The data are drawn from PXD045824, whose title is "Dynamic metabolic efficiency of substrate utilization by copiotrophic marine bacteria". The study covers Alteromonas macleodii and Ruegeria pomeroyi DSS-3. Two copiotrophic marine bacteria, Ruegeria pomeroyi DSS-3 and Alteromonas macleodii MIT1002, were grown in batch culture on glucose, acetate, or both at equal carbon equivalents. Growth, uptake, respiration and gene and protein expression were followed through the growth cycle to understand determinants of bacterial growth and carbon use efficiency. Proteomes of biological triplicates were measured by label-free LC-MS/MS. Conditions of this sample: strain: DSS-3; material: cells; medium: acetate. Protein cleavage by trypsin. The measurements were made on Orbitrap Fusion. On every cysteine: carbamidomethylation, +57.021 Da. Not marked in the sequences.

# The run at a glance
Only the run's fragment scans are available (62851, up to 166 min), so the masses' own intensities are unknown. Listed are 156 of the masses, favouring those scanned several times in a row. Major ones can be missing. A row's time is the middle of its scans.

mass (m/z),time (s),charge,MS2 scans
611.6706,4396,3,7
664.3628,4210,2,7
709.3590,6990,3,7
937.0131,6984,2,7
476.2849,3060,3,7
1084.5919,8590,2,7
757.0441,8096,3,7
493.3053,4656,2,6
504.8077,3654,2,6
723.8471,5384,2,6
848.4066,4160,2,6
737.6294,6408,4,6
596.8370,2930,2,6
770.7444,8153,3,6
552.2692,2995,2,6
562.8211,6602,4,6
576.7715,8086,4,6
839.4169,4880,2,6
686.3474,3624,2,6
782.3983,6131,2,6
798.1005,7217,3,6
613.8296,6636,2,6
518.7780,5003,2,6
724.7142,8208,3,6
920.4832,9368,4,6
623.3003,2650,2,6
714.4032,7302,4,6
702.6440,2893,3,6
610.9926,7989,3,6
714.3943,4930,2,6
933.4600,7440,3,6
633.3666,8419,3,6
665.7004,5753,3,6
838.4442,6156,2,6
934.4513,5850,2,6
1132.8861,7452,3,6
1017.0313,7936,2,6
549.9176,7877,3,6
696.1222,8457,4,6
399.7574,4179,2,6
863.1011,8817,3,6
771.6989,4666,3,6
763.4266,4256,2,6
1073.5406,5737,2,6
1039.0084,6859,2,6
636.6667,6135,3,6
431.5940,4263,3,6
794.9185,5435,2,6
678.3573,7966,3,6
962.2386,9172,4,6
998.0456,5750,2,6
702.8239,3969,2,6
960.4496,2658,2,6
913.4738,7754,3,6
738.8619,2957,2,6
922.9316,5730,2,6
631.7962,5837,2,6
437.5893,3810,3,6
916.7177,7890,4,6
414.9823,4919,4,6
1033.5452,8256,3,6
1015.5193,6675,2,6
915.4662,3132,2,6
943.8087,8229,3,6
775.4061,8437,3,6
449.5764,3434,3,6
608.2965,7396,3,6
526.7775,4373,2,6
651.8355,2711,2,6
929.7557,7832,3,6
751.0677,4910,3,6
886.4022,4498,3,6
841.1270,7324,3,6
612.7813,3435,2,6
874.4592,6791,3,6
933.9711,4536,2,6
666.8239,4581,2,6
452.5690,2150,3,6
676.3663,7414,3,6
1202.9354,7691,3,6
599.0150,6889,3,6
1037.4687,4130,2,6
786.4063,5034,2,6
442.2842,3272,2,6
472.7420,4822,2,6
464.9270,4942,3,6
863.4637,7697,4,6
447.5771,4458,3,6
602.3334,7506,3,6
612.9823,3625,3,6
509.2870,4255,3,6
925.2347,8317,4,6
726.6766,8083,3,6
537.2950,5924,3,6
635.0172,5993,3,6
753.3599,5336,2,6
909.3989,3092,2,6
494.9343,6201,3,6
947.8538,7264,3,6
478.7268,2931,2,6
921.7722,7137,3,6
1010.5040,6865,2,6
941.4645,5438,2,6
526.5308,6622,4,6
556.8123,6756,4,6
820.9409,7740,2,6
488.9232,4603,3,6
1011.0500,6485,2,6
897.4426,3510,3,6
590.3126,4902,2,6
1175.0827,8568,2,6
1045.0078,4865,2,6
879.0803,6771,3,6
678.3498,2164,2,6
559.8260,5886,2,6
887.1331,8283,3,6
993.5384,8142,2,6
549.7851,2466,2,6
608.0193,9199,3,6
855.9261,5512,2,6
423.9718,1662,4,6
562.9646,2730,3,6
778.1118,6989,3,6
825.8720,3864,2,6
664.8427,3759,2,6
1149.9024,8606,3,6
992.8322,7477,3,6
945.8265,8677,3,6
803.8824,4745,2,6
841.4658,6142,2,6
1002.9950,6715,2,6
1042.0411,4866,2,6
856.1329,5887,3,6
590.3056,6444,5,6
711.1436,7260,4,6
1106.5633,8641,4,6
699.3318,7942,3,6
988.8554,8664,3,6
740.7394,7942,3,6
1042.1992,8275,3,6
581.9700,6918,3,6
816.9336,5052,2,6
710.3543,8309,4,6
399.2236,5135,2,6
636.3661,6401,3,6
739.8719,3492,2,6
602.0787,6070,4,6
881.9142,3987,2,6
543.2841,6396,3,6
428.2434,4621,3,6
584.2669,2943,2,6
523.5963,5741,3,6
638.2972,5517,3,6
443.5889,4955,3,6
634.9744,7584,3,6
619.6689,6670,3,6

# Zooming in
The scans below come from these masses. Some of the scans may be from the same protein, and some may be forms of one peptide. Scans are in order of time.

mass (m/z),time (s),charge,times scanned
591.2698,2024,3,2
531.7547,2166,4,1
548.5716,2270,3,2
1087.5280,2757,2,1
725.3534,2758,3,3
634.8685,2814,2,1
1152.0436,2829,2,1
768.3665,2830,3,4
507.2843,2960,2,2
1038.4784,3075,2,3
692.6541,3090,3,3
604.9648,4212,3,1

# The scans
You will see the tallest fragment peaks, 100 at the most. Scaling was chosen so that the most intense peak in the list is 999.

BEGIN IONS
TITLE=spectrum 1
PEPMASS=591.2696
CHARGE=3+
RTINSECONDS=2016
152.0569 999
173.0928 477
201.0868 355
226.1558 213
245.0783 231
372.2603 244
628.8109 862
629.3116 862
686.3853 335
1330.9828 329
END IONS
Labelled peaks: 372.2603 (y3); 686.3853 (y6); 628.8109 (y12^2); 201.0868 (b2); 173.0928 (a2); 226.1558 (int PK); 245.0783 (int ED); 629.3116 (y12^2+i)
Peptide: AEEDAPASDEAGEQPKK
Probability: 0.90
Alternative assignments: -
From: DUF4167 domain-containing protein (SPO2459, Q5LQM9)

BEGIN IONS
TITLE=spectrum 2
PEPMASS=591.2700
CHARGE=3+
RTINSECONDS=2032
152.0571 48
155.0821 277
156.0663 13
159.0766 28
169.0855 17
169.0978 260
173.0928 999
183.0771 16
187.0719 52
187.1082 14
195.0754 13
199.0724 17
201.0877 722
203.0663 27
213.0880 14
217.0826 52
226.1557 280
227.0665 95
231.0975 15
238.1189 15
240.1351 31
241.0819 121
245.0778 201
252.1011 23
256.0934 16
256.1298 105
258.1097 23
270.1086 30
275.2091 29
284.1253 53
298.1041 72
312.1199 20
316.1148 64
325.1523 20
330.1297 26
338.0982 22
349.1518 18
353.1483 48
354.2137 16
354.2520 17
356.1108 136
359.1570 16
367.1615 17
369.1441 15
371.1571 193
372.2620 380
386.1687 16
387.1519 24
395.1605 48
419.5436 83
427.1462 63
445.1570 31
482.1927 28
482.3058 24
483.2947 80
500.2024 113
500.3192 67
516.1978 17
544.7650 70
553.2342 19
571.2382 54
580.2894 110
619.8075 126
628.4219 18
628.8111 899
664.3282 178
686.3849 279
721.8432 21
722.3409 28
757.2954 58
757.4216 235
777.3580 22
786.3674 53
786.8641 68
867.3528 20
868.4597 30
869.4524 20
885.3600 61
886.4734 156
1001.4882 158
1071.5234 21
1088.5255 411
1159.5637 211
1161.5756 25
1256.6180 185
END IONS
Same precursor as scan 1 and at about the same time. Shared peaks include scan 1's b2, y3, y6 and y12^2.
Labelled peaks: 275.2091 (y2); 372.2620 (y3); 500.3192 (y4); 686.3849 (y6); 757.4216 (y7); 886.4734 (y8); 1001.4882 (y9); 1088.5255 (y10); 544.7650 (y10^2); 1159.5637 (y11); 580.2894 (y11^2); 1256.6180 (y12); 628.8111 (y12^2); 664.3282 (y13^2); 721.8432 (y14^2); 786.3674 (y15^2); 201.0877 (b2); 330.1297 (b3); 445.1570 (b4); 516.1978 (b5); 354.2520 (y3-H2O); 483.2947 (y4-NH3); 868.4597 (y8-H2O); 619.8075 (y12-H2O^2); 777.3580 (y15-H2O^2); 183.0771 (b2-H2O); 312.1199 (b3-H2O); 427.1462 (b4-H2O); 173.0928 (a2); 159.0766 (int AS); 169.0978 (int AP); 187.0719 (int DA); 203.0663 (int SD); 217.0826 (int ED-CO); 226.1557 (int PK); 227.0665 (int ED-H2O); 238.1189 (int PAS-H2O); 240.1351 (int APA); 245.0778 (int ED); 256.1298 (int PAS); 258.1097 (int EQ); 284.1253 (int DAP); 298.1041 (int EDA-H2O); 316.1148 (int EDA); 354.2137 (int QPK); 371.1571 (int PASD); 386.1687 (int AGEQ); 387.1519 (int EAGE); 500.2024 (int PASDE); 571.2382 (int PASDEA); 722.3409 (y14^2+i); 786.8641 (y15^2+i)
Peptide: AEEDAPASDEAGEQPKK
Probability: 0.99
Alternative assignments: -
From: DUF4167 domain-containing protein (SPO2459, Q5LQM9)

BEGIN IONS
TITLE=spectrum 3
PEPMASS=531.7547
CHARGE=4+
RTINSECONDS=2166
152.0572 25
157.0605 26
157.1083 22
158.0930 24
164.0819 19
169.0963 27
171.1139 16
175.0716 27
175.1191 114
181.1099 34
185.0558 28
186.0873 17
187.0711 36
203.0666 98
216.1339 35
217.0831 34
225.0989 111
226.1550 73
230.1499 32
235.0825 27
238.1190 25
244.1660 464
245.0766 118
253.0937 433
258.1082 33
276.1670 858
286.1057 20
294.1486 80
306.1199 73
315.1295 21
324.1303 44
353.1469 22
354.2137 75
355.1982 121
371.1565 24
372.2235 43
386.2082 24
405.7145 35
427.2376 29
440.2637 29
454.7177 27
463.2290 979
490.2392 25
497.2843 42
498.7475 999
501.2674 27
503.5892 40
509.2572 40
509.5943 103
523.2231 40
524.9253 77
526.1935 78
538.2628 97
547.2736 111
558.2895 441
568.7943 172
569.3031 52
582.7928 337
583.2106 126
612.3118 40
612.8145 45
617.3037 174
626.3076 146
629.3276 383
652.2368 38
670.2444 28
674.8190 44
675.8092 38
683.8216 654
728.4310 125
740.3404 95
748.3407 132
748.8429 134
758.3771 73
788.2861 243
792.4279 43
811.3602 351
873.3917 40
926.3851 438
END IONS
Labelled peaks: 244.1660 (y2); 372.2235 (y3); 501.2674 (y4); 558.2895 (y5); 629.3276 (y6); 873.3917 (y8); 405.7145 (b7^2); 463.2290 (b8^2); 498.7475 (b9^2); 547.2736 (b10^2); 582.7928 (b11^2); 626.3076 (b12^2); 683.8216 (b13^2); 748.3407 (b14^2); 226.1550 (y2-H2O); 354.2137 (y3-H2O); 355.1982 (y3-NH3); 454.7177 (b8-NH3^2); 490.2392 (b9-NH3^2); 538.2628 (b10-H2O^2); 617.3037 (b12-H2O^2); 674.8190 (b13-H2O^2); 169.0963 (int AP); 175.0716 (int SD-CO); 185.0558 (int SD-H2O); 187.0711 (int DA); 203.0666 (int SD); 217.0831 (int ED-CO); 245.0766 (int ED); 258.1082 (int EQ); 315.1295 (int GEQ); 371.1565 (int PASD); 748.8429 (b14^2+i)
Peptide: RAPRAEEDAPASDEAGEQPK
Probability: 0.99
Alternative assignments: -
From: DUF4167 domain-containing protein (SPO2459, Q5LQM9)
Probable second peptide in the scan: HDASDFDTR [z=2] - 175.1191 (y1); 253.0937 (b2); 276.1670 (y2); 324.1303 (b3); 526.1935 (b5); 788.2861 (b7); 811.3602 (y7); 926.3851 (y8)

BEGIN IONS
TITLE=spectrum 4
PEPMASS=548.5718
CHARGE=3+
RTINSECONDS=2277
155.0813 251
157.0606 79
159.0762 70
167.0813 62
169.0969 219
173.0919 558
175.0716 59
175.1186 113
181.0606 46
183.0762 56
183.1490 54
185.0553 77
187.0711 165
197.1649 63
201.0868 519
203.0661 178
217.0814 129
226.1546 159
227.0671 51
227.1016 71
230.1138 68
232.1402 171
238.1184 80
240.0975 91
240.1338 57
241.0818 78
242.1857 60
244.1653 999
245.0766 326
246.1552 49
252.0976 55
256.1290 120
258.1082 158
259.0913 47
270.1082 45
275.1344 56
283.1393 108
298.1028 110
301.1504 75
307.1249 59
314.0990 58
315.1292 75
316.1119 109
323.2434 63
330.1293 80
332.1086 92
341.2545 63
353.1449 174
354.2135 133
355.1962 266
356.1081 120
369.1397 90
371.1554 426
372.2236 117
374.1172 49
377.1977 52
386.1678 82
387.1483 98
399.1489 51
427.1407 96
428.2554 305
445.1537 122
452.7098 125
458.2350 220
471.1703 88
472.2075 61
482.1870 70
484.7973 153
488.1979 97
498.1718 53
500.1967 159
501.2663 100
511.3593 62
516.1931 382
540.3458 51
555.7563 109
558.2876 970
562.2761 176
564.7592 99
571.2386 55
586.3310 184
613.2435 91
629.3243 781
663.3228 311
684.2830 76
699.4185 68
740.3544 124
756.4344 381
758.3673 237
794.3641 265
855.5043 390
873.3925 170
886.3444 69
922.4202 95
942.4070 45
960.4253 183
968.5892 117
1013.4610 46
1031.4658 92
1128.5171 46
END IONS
Compared with scan 1, the neutral mass is about 128.09 Da lighter. Recurring here: scan 1's b2. Moved by the same mass, divided by the ion's charge: that scan's y3 to 244.1653 (y2 here), y6 to 558.2876 (y5 here), y12^2 to 564.7592 (y11^2 here).
Labelled peaks: 244.1653 (y2); 372.2236 (y3); 501.2663 (y4); 558.2876 (y5); 629.3243 (y6); 758.3673 (y7); 873.3925 (y8); 960.4253 (y9); 1031.4658 (y10); 1128.5171 (y11); 564.7592 (y11^2); 201.0868 (b2); 330.1293 (b3); 445.1537 (b4); 516.1931 (b5); 613.2435 (b6); 684.2830 (b7); 886.3444 (b9); 226.1546 (y2-H2O); 354.2135 (y3-H2O); 355.1962 (y3-NH3); 740.3544 (y7-H2O); 942.4070 (y9-H2O); 472.2075 (y9-NH3^2); 1013.4610 (y10-H2O); 555.7563 (y11-H2O^2); 183.0762 (b2-H2O); 427.1407 (b4-H2O); 173.0919 (a2); 488.1979 (a5); 159.0762 (int AS); 169.0969 (int AP); 175.0716 (int SD-CO); 185.0553 (int SD-H2O); 187.0711 (int DA); 203.0661 (int SD); 217.0814 (int ED-CO); 227.0671 (int ED-H2O); 230.1138 (int EQ-CO); 238.1184 (int PAS-H2O); 240.0975 (int EQ-H2O); 240.1338 (int APA); 241.0818 (int EE-H2O); 245.0766 (int ED); 256.1290 (int PAS); 258.1082 (int EQ); 259.0913 (int EE); 298.1028 (int EDA-H2O); 314.0990 (int SDE-H2O); 315.1292 (int GEQ); 316.1119 (int EDA); 332.1086 (int SDE); 356.1081 (int EED-H2O); 371.1554 (int PASD); 374.1172 (int EED); 386.1678 (int AGEQ); 387.1483 (int EAGE); 500.1967 (int PASDE); 571.2386 (int PASDEA)
Peptide: AEEDAPASDEAGEQPK
Probability: 0.99
Alternative assignments: -
From: DUF4167 domain-containing protein (SPO2459, Q5LQM9)
Probable second peptide in the scan: ATQMTGQMAR [z=2] - 175.1186 (y1); 246.1552 (y2); 301.1504 (b3); 377.1977 (y3); 562.2761 (y5); 663.3228 (y6); 794.3641 (y7); 922.4202 (y8)

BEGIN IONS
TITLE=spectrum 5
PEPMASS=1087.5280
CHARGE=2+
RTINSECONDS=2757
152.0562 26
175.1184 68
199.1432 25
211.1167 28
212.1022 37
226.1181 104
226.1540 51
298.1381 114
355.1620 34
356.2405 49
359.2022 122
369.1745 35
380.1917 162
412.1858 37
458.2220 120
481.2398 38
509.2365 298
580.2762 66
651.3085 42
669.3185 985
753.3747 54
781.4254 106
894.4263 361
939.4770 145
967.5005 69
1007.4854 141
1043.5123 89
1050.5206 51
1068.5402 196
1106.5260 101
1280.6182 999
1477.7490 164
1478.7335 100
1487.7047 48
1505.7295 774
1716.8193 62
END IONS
Labelled peaks: 458.2220 (y5); 669.3185 (y8); 894.4263 (y10); 1106.5260 (y12); 356.2405 (b3); 781.4254 (b8); 967.5005 (b10); 1068.5402 (b11); 1280.6182 (b13); 1505.7295 (b15); 753.3747 (b15^2); 1716.8193 (b18); 1007.4854 (b21^2); 651.3085 (y8-H2O); 1043.5123 (y22-NH3^2); 211.1167 (b2-NH3); 1050.5206 (b11-H2O); 1487.7047 (b15-H2O); 212.1022 (int PGG); 226.1181 (int PQ); 226.1540 (int KP); 298.1381 (int PAE); 355.1620 (int GPAE); 369.1745 (int PAEA); 380.1917 (int PQPG); 509.2365 (int PGGPAE)
Peptide: ARKPAAGEGETPDPQPGGPAEAA
Probability: 0.90
Alternative assignments: -
From: DUF4167 domain-containing protein (SPO2459, Q5LQM9)

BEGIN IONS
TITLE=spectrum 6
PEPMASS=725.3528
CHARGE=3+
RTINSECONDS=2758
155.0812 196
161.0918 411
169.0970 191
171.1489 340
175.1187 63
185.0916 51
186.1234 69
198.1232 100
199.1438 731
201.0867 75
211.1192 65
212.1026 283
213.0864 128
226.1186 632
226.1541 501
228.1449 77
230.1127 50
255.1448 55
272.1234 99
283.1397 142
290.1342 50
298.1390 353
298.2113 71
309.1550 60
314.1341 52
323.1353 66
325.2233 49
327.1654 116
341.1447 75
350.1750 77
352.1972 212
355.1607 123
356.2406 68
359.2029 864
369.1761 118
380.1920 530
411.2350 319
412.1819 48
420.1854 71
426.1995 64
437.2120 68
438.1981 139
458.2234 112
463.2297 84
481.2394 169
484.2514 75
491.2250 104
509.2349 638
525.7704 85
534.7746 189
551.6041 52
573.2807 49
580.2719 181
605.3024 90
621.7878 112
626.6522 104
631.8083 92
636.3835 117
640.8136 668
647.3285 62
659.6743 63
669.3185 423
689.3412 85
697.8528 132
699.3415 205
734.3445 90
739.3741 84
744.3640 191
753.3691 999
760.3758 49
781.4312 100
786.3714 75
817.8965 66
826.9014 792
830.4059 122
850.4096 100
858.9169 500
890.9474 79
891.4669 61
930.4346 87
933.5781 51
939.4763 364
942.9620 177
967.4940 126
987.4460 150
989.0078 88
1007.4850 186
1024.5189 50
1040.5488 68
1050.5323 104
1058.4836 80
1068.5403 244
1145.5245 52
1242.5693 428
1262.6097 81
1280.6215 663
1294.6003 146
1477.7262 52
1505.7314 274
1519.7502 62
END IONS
Same neutral mass as scan 5, at another charge and at about the same time. Recurring here: that scan's b10, b11, b13, b15, b15^2, b21^2, y5 and y8.
Labelled peaks: 161.0918 (y2); 290.1342 (y3); 458.2234 (y5); 669.3185 (y8); 228.1449 (b2); 356.2406 (b3); 781.4312 (b8); 967.4940 (b10); 484.2514 (b10^2); 1068.5403 (b11); 534.7746 (b11^2); 1280.6215 (b13); 640.8136 (b13^2); 689.3412 (b14^2); 1505.7314 (b15); 753.3691 (b15^2); 830.4059 (b17^2); 858.9169 (b18^2); 942.9620 (b20^2); 1007.4850 (b21^2); 272.1234 (y3-H2O); 211.1192 (b2-NH3); 1050.5323 (b11-H2O); 525.7704 (b11-H2O^2); 1262.6097 (b13-H2O); 631.8083 (b13-H2O^2); 744.3640 (b15-H2O^2); 850.4096 (b18-NH3^2); 1040.5488 (a11); 212.1026 (int PGG); 226.1186 (int GPA); 283.1397 (int QPG); 298.1390 (int PAE); 309.1550 (int PGGP); 314.1341 (int TPD); 341.1447 (int DPQ); 355.1607 (int GPAE); 369.1761 (int PAEA); 380.1920 (int PQPG); 426.1995 (int PAAGE); 437.2120 (int PQPGG); 438.1981 (int PDPQ); 509.2349 (int PGGPAE)
Peptide: ARKPAAGEGETPDPQPGGPAEAA
Probability: 0.99
Alternative assignments: -
From: DUF4167 domain-containing protein (SPO2459, Q5LQM9)

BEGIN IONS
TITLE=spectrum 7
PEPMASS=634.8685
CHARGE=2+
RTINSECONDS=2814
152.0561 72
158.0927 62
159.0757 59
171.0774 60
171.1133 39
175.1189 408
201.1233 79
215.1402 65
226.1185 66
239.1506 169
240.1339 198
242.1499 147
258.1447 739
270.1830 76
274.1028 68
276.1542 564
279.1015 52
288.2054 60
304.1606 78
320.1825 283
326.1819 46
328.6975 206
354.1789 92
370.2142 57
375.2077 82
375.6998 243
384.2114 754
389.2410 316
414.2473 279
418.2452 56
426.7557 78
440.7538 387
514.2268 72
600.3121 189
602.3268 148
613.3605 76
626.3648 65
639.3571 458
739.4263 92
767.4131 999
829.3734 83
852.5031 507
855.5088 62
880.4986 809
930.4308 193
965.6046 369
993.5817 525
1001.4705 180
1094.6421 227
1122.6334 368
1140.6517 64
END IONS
Labelled peaks: 276.1542 (y2); 389.2410 (y3); 855.5088 (y7); 414.2473 (b4); 639.3571 (b6); 320.1825 (b6^2); 767.4131 (b7); 384.2114 (b7^2); 880.4986 (b8); 440.7538 (b8^2); 993.5817 (b9); 1122.6334 (b10); 258.1447 (y2-H2O); 613.3605 (y5-NH3); 239.1506 (b2-NH3); 375.2077 (b7-H2O^2); 375.6998 (b7-NH3^2); 739.4263 (a7); 852.5031 (a8); 626.3648 (precursor-NH3^2); 159.0757 (int GT); 226.1185 (int PQ); 242.1499 (int QI); 354.1789 (int PQQ)
Peptide: VRGTPQQIIEK
Probability: 0.99
Alternative assignments: -
From: DUF4167 domain-containing protein (SPO2459, Q5LQM9)
Probable second peptide in the scan: LGVATNDGEAPAR [z=2] - 171.1133 (b2); 175.1189 (y1); 270.1830 (b3); 600.3121 (y6); 930.4308 (y9); 1001.4705 (y10)

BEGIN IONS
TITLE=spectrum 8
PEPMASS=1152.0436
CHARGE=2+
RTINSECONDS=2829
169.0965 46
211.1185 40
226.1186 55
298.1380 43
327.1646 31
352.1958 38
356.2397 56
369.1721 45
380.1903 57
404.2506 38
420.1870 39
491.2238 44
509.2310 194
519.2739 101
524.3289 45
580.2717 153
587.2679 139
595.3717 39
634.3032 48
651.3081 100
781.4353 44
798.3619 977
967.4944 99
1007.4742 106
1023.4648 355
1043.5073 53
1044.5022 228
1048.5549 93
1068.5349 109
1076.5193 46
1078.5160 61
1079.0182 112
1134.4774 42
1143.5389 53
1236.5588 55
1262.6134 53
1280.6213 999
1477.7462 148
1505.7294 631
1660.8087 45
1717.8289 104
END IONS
Relative to scan 5, the neutral mass is about 129.03 Da heavier. The peaks in common include that scan's b3, b8, b10, b11, b13, b15 and b21^2. Shifted by that mass: that scan's y5 to 587.2679 (y6 here), y8 to 798.3619 (y9 here), y10 to 1023.4648 (y11 here).
Labelled peaks: 587.2679 (y6); 798.3619 (y9); 1023.4648 (y11); 356.2397 (b3); 524.3289 (b5); 595.3717 (b6); 781.4353 (b8); 967.4944 (b10); 1068.5349 (b11); 1280.6213 (b13); 1505.7294 (b15); 1007.4742 (b21^2); 1078.5160 (b23^2); 211.1185 (b2-NH3); 1262.6134 (b13-H2O); 1477.7462 (a15); 1143.5389 (precursor-NH3^2); 169.0965 (int PA); 226.1186 (int PQ); 298.1380 (int PAE); 380.1903 (int PQPG); 509.2310 (int PGGPAE); 1079.0182 (b23^2+i)
Peptide: ARKPAAGEGETPDPQPGGPAEAAE
Probability: 0.90
Alternative assignments: -
From: DUF4167 domain-containing protein (SPO2459, Q5LQM9)

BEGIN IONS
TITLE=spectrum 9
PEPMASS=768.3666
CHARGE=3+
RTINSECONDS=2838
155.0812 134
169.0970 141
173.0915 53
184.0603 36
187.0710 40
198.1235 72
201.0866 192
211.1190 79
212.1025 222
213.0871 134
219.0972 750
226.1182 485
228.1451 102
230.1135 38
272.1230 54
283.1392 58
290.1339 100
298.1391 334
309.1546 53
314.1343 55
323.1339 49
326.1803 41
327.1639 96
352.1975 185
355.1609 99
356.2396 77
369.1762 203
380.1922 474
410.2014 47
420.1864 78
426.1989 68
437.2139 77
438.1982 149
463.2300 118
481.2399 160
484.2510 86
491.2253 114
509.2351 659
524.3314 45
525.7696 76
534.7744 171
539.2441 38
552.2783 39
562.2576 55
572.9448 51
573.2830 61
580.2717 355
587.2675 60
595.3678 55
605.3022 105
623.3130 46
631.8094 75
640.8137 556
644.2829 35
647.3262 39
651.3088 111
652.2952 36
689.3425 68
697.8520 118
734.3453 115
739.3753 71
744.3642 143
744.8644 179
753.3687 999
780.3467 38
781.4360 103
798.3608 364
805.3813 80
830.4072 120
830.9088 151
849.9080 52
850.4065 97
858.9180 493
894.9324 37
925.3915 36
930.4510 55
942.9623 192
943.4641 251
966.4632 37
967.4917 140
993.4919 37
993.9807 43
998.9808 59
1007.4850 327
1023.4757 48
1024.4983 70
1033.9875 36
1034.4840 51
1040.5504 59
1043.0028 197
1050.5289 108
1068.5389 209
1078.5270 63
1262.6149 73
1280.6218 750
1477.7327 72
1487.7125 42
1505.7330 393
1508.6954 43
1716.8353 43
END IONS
Same neutral mass as scan 8, in a different charge state and at about the same time. Shared peaks include scan 8's b11, b13, b15, b21^2, b23^2, y6, y9 and y11.
Labelled peaks: 219.0972 (y2); 290.1339 (y3); 587.2675 (y6); 644.2829 (y7); 798.3608 (y9); 1023.4757 (y11); 228.1451 (b2); 356.2396 (b3); 524.3314 (b5); 595.3678 (b6); 781.4360 (b8); 967.4917 (b10); 484.2510 (b10^2); 1068.5389 (b11); 534.7744 (b11^2); 1280.6218 (b13); 640.8137 (b13^2); 689.3425 (b14^2); 1505.7330 (b15); 753.3687 (b15^2); 830.4072 (b17^2); 1716.8353 (b18); 858.9180 (b18^2); 942.9623 (b20^2); 1007.4850 (b21^2); 1043.0028 (b22^2); 1078.5270 (b23^2); 201.0866 (y2-H2O); 272.1230 (y3-H2O); 780.3467 (y9-H2O); 211.1190 (b2-NH3); 1050.5289 (b11-H2O); 525.7696 (b11-H2O^2); 1262.6149 (b13-H2O); 631.8094 (b13-H2O^2); 1487.7125 (b15-H2O); 744.3642 (b15-H2O^2); 744.8644 (b15-NH3^2); 849.9080 (b18-H2O^2); 850.4065 (b18-NH3^2); 1033.9875 (b22-H2O^2); 1034.4840 (b22-NH3^2); 1040.5504 (a11); 1477.7327 (a15); 155.0812 (int PG); 169.0970 (int PA); 187.0710 (int GE); 198.1235 (int PQ-CO); 212.1025 (int PGG); 213.0871 (int PD); 226.1182 (int PQ); 283.1392 (int QPG); 298.1391 (int PAE); 309.1546 (int PGGP); 314.1343 (int TPD); 355.1609 (int GPAE); 369.1762 (int PAEA); 380.1922 (int PQPG); 426.1989 (int PAAGE); 437.2139 (int PQPGG); 438.1982 (int PDPQ); 509.2351 (int PGGPAE); 830.9088 (b17^2+i); 943.4641 (b20^2+i)
Peptide: ARKPAAGEGETPDPQPGGPAEAAE
Probability: 0.99
Alternative assignments: -
From: DUF4167 domain-containing protein (SPO2459, Q5LQM9)

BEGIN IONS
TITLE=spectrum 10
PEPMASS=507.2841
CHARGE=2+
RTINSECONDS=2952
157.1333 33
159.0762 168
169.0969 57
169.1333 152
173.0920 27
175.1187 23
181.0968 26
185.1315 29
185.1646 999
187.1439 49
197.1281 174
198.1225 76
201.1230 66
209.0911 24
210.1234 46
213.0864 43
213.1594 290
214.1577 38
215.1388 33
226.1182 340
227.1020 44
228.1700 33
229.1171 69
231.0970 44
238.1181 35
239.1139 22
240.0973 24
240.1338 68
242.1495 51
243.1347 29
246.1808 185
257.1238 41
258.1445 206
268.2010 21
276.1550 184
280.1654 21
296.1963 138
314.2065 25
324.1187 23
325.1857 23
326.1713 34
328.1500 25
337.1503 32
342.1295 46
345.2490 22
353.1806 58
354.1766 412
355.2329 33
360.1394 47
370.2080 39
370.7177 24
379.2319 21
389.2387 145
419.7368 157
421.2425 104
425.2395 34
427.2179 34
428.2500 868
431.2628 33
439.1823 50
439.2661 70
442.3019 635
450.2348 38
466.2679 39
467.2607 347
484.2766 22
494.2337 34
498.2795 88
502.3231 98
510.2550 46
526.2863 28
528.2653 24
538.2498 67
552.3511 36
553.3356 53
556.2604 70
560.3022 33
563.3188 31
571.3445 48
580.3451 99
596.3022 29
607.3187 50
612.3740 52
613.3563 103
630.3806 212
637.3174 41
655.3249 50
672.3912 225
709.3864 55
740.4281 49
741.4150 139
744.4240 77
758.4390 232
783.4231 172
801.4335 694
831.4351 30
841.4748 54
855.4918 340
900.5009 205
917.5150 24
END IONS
Compared with scan 7, this peptide measures about 255.17 Da lighter. Shared peaks include that scan's y2, y3 and y7. Shifted by that mass: scan 7's b4 to 159.0762 (b2 here).
Labelled peaks: 276.1550 (y2); 389.2387 (y3); 502.3231 (y4); 630.3806 (y5); 758.4390 (y6); 855.4918 (y7); 428.2500 (y7^2); 159.0762 (b2); 258.1445 (y2-H2O); 612.3740 (y5-H2O); 613.3563 (y5-NH3); 740.4281 (y6-H2O); 741.4150 (y6-NH3); 370.7177 (y6-H2O^2); 419.7368 (y7-NH3^2); 238.1181 (b3-H2O); 494.2337 (b5-H2O); 607.3187 (b6-H2O); 498.2795 (precursor-H2O^2); 354.1766 (int PQQ); 355.2329 (int QII); 370.2080 (int QQI); 467.2607 (int PQQI); 484.2766 (int QIIE); 580.3451 (int PQQII); 709.3864 (int PQQIIE)
Peptide: GTPQQIIEK
Probability: 0.99
Alternative assignments: -
From: DUF4167 domain-containing protein (SPO2459, Q5LQM9)
Probable second peptide in the scan: IVETEPVVK [z=2] - 213.1594 (b2); 246.1808 (y2); 345.2490 (y3); 442.3019 (y4); 571.3445 (y5); 672.3912 (y6); 801.4335 (y7); 900.5009 (y8)

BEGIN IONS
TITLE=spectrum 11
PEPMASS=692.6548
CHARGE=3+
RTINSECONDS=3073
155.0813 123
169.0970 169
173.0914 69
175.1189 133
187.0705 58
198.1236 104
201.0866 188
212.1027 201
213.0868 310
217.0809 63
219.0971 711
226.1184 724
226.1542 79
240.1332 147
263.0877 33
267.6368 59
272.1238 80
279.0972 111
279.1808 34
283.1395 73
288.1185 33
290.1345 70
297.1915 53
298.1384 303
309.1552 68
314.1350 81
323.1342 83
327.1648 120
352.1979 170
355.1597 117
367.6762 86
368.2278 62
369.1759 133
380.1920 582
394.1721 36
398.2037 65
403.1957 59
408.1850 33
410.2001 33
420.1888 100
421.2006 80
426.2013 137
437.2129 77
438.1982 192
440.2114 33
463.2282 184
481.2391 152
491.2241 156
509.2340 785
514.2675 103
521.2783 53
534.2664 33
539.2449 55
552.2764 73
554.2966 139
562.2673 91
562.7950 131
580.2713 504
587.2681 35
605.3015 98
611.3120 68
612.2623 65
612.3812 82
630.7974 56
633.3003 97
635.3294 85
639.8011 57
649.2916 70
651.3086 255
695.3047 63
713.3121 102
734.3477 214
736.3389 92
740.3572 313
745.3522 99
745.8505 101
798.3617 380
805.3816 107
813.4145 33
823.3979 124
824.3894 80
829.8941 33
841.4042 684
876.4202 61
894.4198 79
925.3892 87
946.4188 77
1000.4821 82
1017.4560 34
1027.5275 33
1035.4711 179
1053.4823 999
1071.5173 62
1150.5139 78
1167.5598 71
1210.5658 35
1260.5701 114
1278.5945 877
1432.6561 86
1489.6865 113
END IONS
Compared with scan 8, the neutral mass is about 227.13 Da lighter. Shared peaks include that scan's y6 and y9. Shifted by that mass: that scan's b5 to 297.1915 (b3 here), b8 to 554.2966 (b6 here), b10 to 740.3572 (b8 here), b11 to 841.4042 (b9 here), b13 to 1053.4823 (b11 here).
Labelled peaks: 219.0971 (y2); 290.1345 (y3); 587.2681 (y6); 798.3617 (y9); 226.1542 (b2); 297.1915 (b3); 368.2278 (b4); 554.2966 (b6); 611.3120 (b7); 740.3572 (b8); 841.4042 (b9); 421.2006 (b9^2); 1053.4823 (b11); 1278.5945 (b13); 639.8011 (b13^2); 1432.6561 (b15); 1489.6865 (b16); 745.3522 (b16^2); 201.0866 (y2-H2O); 272.1238 (y3-H2O); 279.1808 (b3-H2O); 823.3979 (b9-H2O); 1035.4711 (b11-H2O); 1260.5701 (b13-H2O); 630.7974 (b13-H2O^2); 736.3389 (b16-H2O^2); 813.4145 (a9); 212.1027 (int PGG); 226.1184 (int GPA); 240.1332 (int PAA); 283.1395 (int QPG); 288.1185 (int GET); 298.1384 (int PAE); 309.1552 (int PGGP); 314.1350 (int TPD); 355.1597 (int GPAE); 369.1759 (int PAEA); 380.1920 (int PQPG); 437.2129 (int PQPGG); 438.1982 (int PDPQ); 440.2114 (int PAEAA); 509.2340 (int PGGPAE); 534.2664 (int PQPGGP); 745.8505 (b16^2+i)
Peptide: KPAAGEGETPDPQPGGPAEAAE
Probability: 0.99
Alternative assignments: -
From: DUF4167 domain-containing protein (SPO2459, Q5LQM9)

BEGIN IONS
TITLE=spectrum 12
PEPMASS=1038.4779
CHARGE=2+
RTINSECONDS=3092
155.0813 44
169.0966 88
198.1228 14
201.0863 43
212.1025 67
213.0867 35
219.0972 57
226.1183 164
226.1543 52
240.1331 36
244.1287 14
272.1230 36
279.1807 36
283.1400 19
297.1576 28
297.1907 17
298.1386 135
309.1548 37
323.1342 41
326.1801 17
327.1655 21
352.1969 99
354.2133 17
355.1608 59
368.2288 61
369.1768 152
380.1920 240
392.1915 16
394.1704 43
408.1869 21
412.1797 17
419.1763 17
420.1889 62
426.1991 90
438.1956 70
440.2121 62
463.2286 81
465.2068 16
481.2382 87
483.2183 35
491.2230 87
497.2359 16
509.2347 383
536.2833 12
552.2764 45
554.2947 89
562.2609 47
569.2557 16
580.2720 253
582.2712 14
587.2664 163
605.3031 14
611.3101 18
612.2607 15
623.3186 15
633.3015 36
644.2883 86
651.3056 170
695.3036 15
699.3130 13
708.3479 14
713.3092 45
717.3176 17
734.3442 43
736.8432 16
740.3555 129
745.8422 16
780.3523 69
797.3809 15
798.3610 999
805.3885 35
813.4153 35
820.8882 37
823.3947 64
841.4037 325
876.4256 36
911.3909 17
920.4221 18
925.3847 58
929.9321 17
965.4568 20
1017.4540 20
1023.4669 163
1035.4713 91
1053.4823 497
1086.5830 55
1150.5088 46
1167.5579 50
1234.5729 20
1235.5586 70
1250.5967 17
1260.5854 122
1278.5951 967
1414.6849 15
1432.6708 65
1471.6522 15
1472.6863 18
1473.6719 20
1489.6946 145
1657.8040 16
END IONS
The same neutral mass as scan 11, at another charge and at about the same time. Recurring here: scan 11's b9, b11, b13, b15, b16, y2, y6 and y9.
Labelled peaks: 219.0972 (y2); 419.1763 (y4); 587.2664 (y6); 644.2883 (y7); 798.3610 (y9); 1023.4669 (y11); 1235.5586 (y13); 226.1543 (b2); 297.1907 (b3); 368.2288 (b4); 554.2947 (b6); 611.3101 (b7); 740.3555 (b8); 841.4037 (b9); 1053.4823 (b11); 1278.5951 (b13); 1432.6708 (b15); 1489.6946 (b16); 201.0863 (y2-H2O); 272.1230 (y3-H2O); 569.2557 (y6-H2O); 780.3523 (y9-H2O); 279.1807 (b3-H2O); 536.2833 (b6-H2O); 823.3947 (b9-H2O); 1035.4713 (b11-H2O); 1260.5854 (b13-H2O); 920.4221 (b20-H2O^2); 1250.5967 (a13); 155.0813 (int PG); 169.0966 (int PA); 198.1228 (int PQ-CO); 212.1025 (int PGG); 213.0867 (int PD); 226.1183 (int PQ); 240.1331 (int PAA); 283.1400 (int QPG); 297.1576 (int PAAG); 298.1386 (int PAE); 309.1548 (int PGGP); 355.1608 (int GPAE); 369.1768 (int PAEA); 380.1920 (int PQPG); 426.1991 (int PAAGE); 438.1956 (int PDPQ); 440.2121 (int PAEAA); 483.2183 (int PAAGEG); 509.2347 (int PGGPAE)
Peptide: KPAAGEGETPDPQPGGPAEAAE
Probability: 0.99
Alternative assignments: -
From: DUF4167 domain-containing protein (SPO2459, Q5LQM9)

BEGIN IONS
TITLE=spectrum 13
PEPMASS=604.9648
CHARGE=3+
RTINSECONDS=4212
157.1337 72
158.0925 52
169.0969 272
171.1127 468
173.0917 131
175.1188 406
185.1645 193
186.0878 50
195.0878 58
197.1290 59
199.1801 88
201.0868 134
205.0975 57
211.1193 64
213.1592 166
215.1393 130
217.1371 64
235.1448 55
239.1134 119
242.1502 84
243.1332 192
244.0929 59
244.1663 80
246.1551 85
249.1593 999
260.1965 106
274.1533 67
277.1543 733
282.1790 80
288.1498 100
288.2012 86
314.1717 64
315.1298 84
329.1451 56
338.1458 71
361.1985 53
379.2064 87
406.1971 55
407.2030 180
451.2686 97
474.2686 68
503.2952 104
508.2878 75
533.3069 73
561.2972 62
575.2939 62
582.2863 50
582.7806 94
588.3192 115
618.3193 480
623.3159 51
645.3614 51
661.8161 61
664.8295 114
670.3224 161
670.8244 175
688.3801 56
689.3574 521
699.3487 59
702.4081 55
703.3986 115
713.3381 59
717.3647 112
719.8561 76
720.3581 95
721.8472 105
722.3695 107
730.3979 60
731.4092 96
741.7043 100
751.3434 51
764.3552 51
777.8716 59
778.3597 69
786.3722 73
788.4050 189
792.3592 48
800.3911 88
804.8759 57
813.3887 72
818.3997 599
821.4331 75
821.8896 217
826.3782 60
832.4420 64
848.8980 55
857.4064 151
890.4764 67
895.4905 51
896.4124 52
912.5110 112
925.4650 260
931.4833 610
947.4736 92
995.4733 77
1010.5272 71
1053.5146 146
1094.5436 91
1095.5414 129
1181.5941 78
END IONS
Labelled peaks: 175.1188 (y1); 288.2012 (y2); 451.2686 (y3); 588.3192 (y4); 717.3647 (y5); 788.4050 (y6); 925.4650 (y7); 1053.5146 (y8); 1181.5941 (y9); 664.8295 (y10^2); 721.8472 (y11^2); 786.3722 (y12^2); 821.8896 (y13^2); 857.4064 (y14^2); 171.1127 (b2); 242.1502 (b3); 158.0925 (y1-NH3); 699.3487 (y5-H2O); 582.2863 (y9-H2O^2); 582.7806 (y9-NH3^2); 713.3381 (y11-NH3^2); 848.8980 (y14-NH3^2); 315.1298 (int AEN); 338.1458 (int HAE)
Peptide: VAAENFQQHAEHYLR
Probability: 0.99
Alternative assignments: -
From: DUF4167 domain-containing protein (SPO2459, Q5LQM9)

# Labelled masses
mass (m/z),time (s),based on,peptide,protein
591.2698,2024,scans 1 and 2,AEEDAPASDEAGEQPKK,DUF4167 domain-containing protein (Q5LQM9)
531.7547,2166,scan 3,RAPRAEEDAPASDEAGEQPK,DUF4167 domain-containing protein (Q5LQM9)
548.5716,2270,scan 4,AEEDAPASDEAGEQPK,DUF4167 domain-containing protein (Q5LQM9)
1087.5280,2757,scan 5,ARKPAAGEGETPDPQPGGPAEAA,DUF4167 domain-containing protein (Q5LQM9)
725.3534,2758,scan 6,ARKPAAGEGETPDPQPGGPAEAA,DUF4167 domain-containing protein (Q5LQM9)
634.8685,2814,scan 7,VRGTPQQIIEK,DUF4167 domain-containing protein (Q5LQM9)
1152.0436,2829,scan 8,ARKPAAGEGETPDPQPGGPAEAAE,DUF4167 domain-containing protein (Q5LQM9)
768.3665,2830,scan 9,ARKPAAGEGETPDPQPGGPAEAAE,DUF4167 domain-containing protein (Q5LQM9)
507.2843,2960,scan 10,GTPQQIIEK,DUF4167 domain-containing protein (Q5LQM9)
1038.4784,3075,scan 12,KPAAGEGETPDPQPGGPAEAAE,DUF4167 domain-containing protein (Q5LQM9)
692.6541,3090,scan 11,KPAAGEGETPDPQPGGPAEAAE,DUF4167 domain-containing protein (Q5LQM9)
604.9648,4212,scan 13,VAAENFQQHAEHYLR,DUF4167 domain-containing protein (Q5LQM9)

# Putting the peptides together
- Scans 1, 2, 3, 4, 5, 6, 7, 8, 9, 10, 11, 12 and 13: 9 peptides of DUF4167 domain-containing protein (SPO2459, Q5LQM9). These scans cover residues 61-71, 86-100, 185-205 and 213-236 of its 236 residues.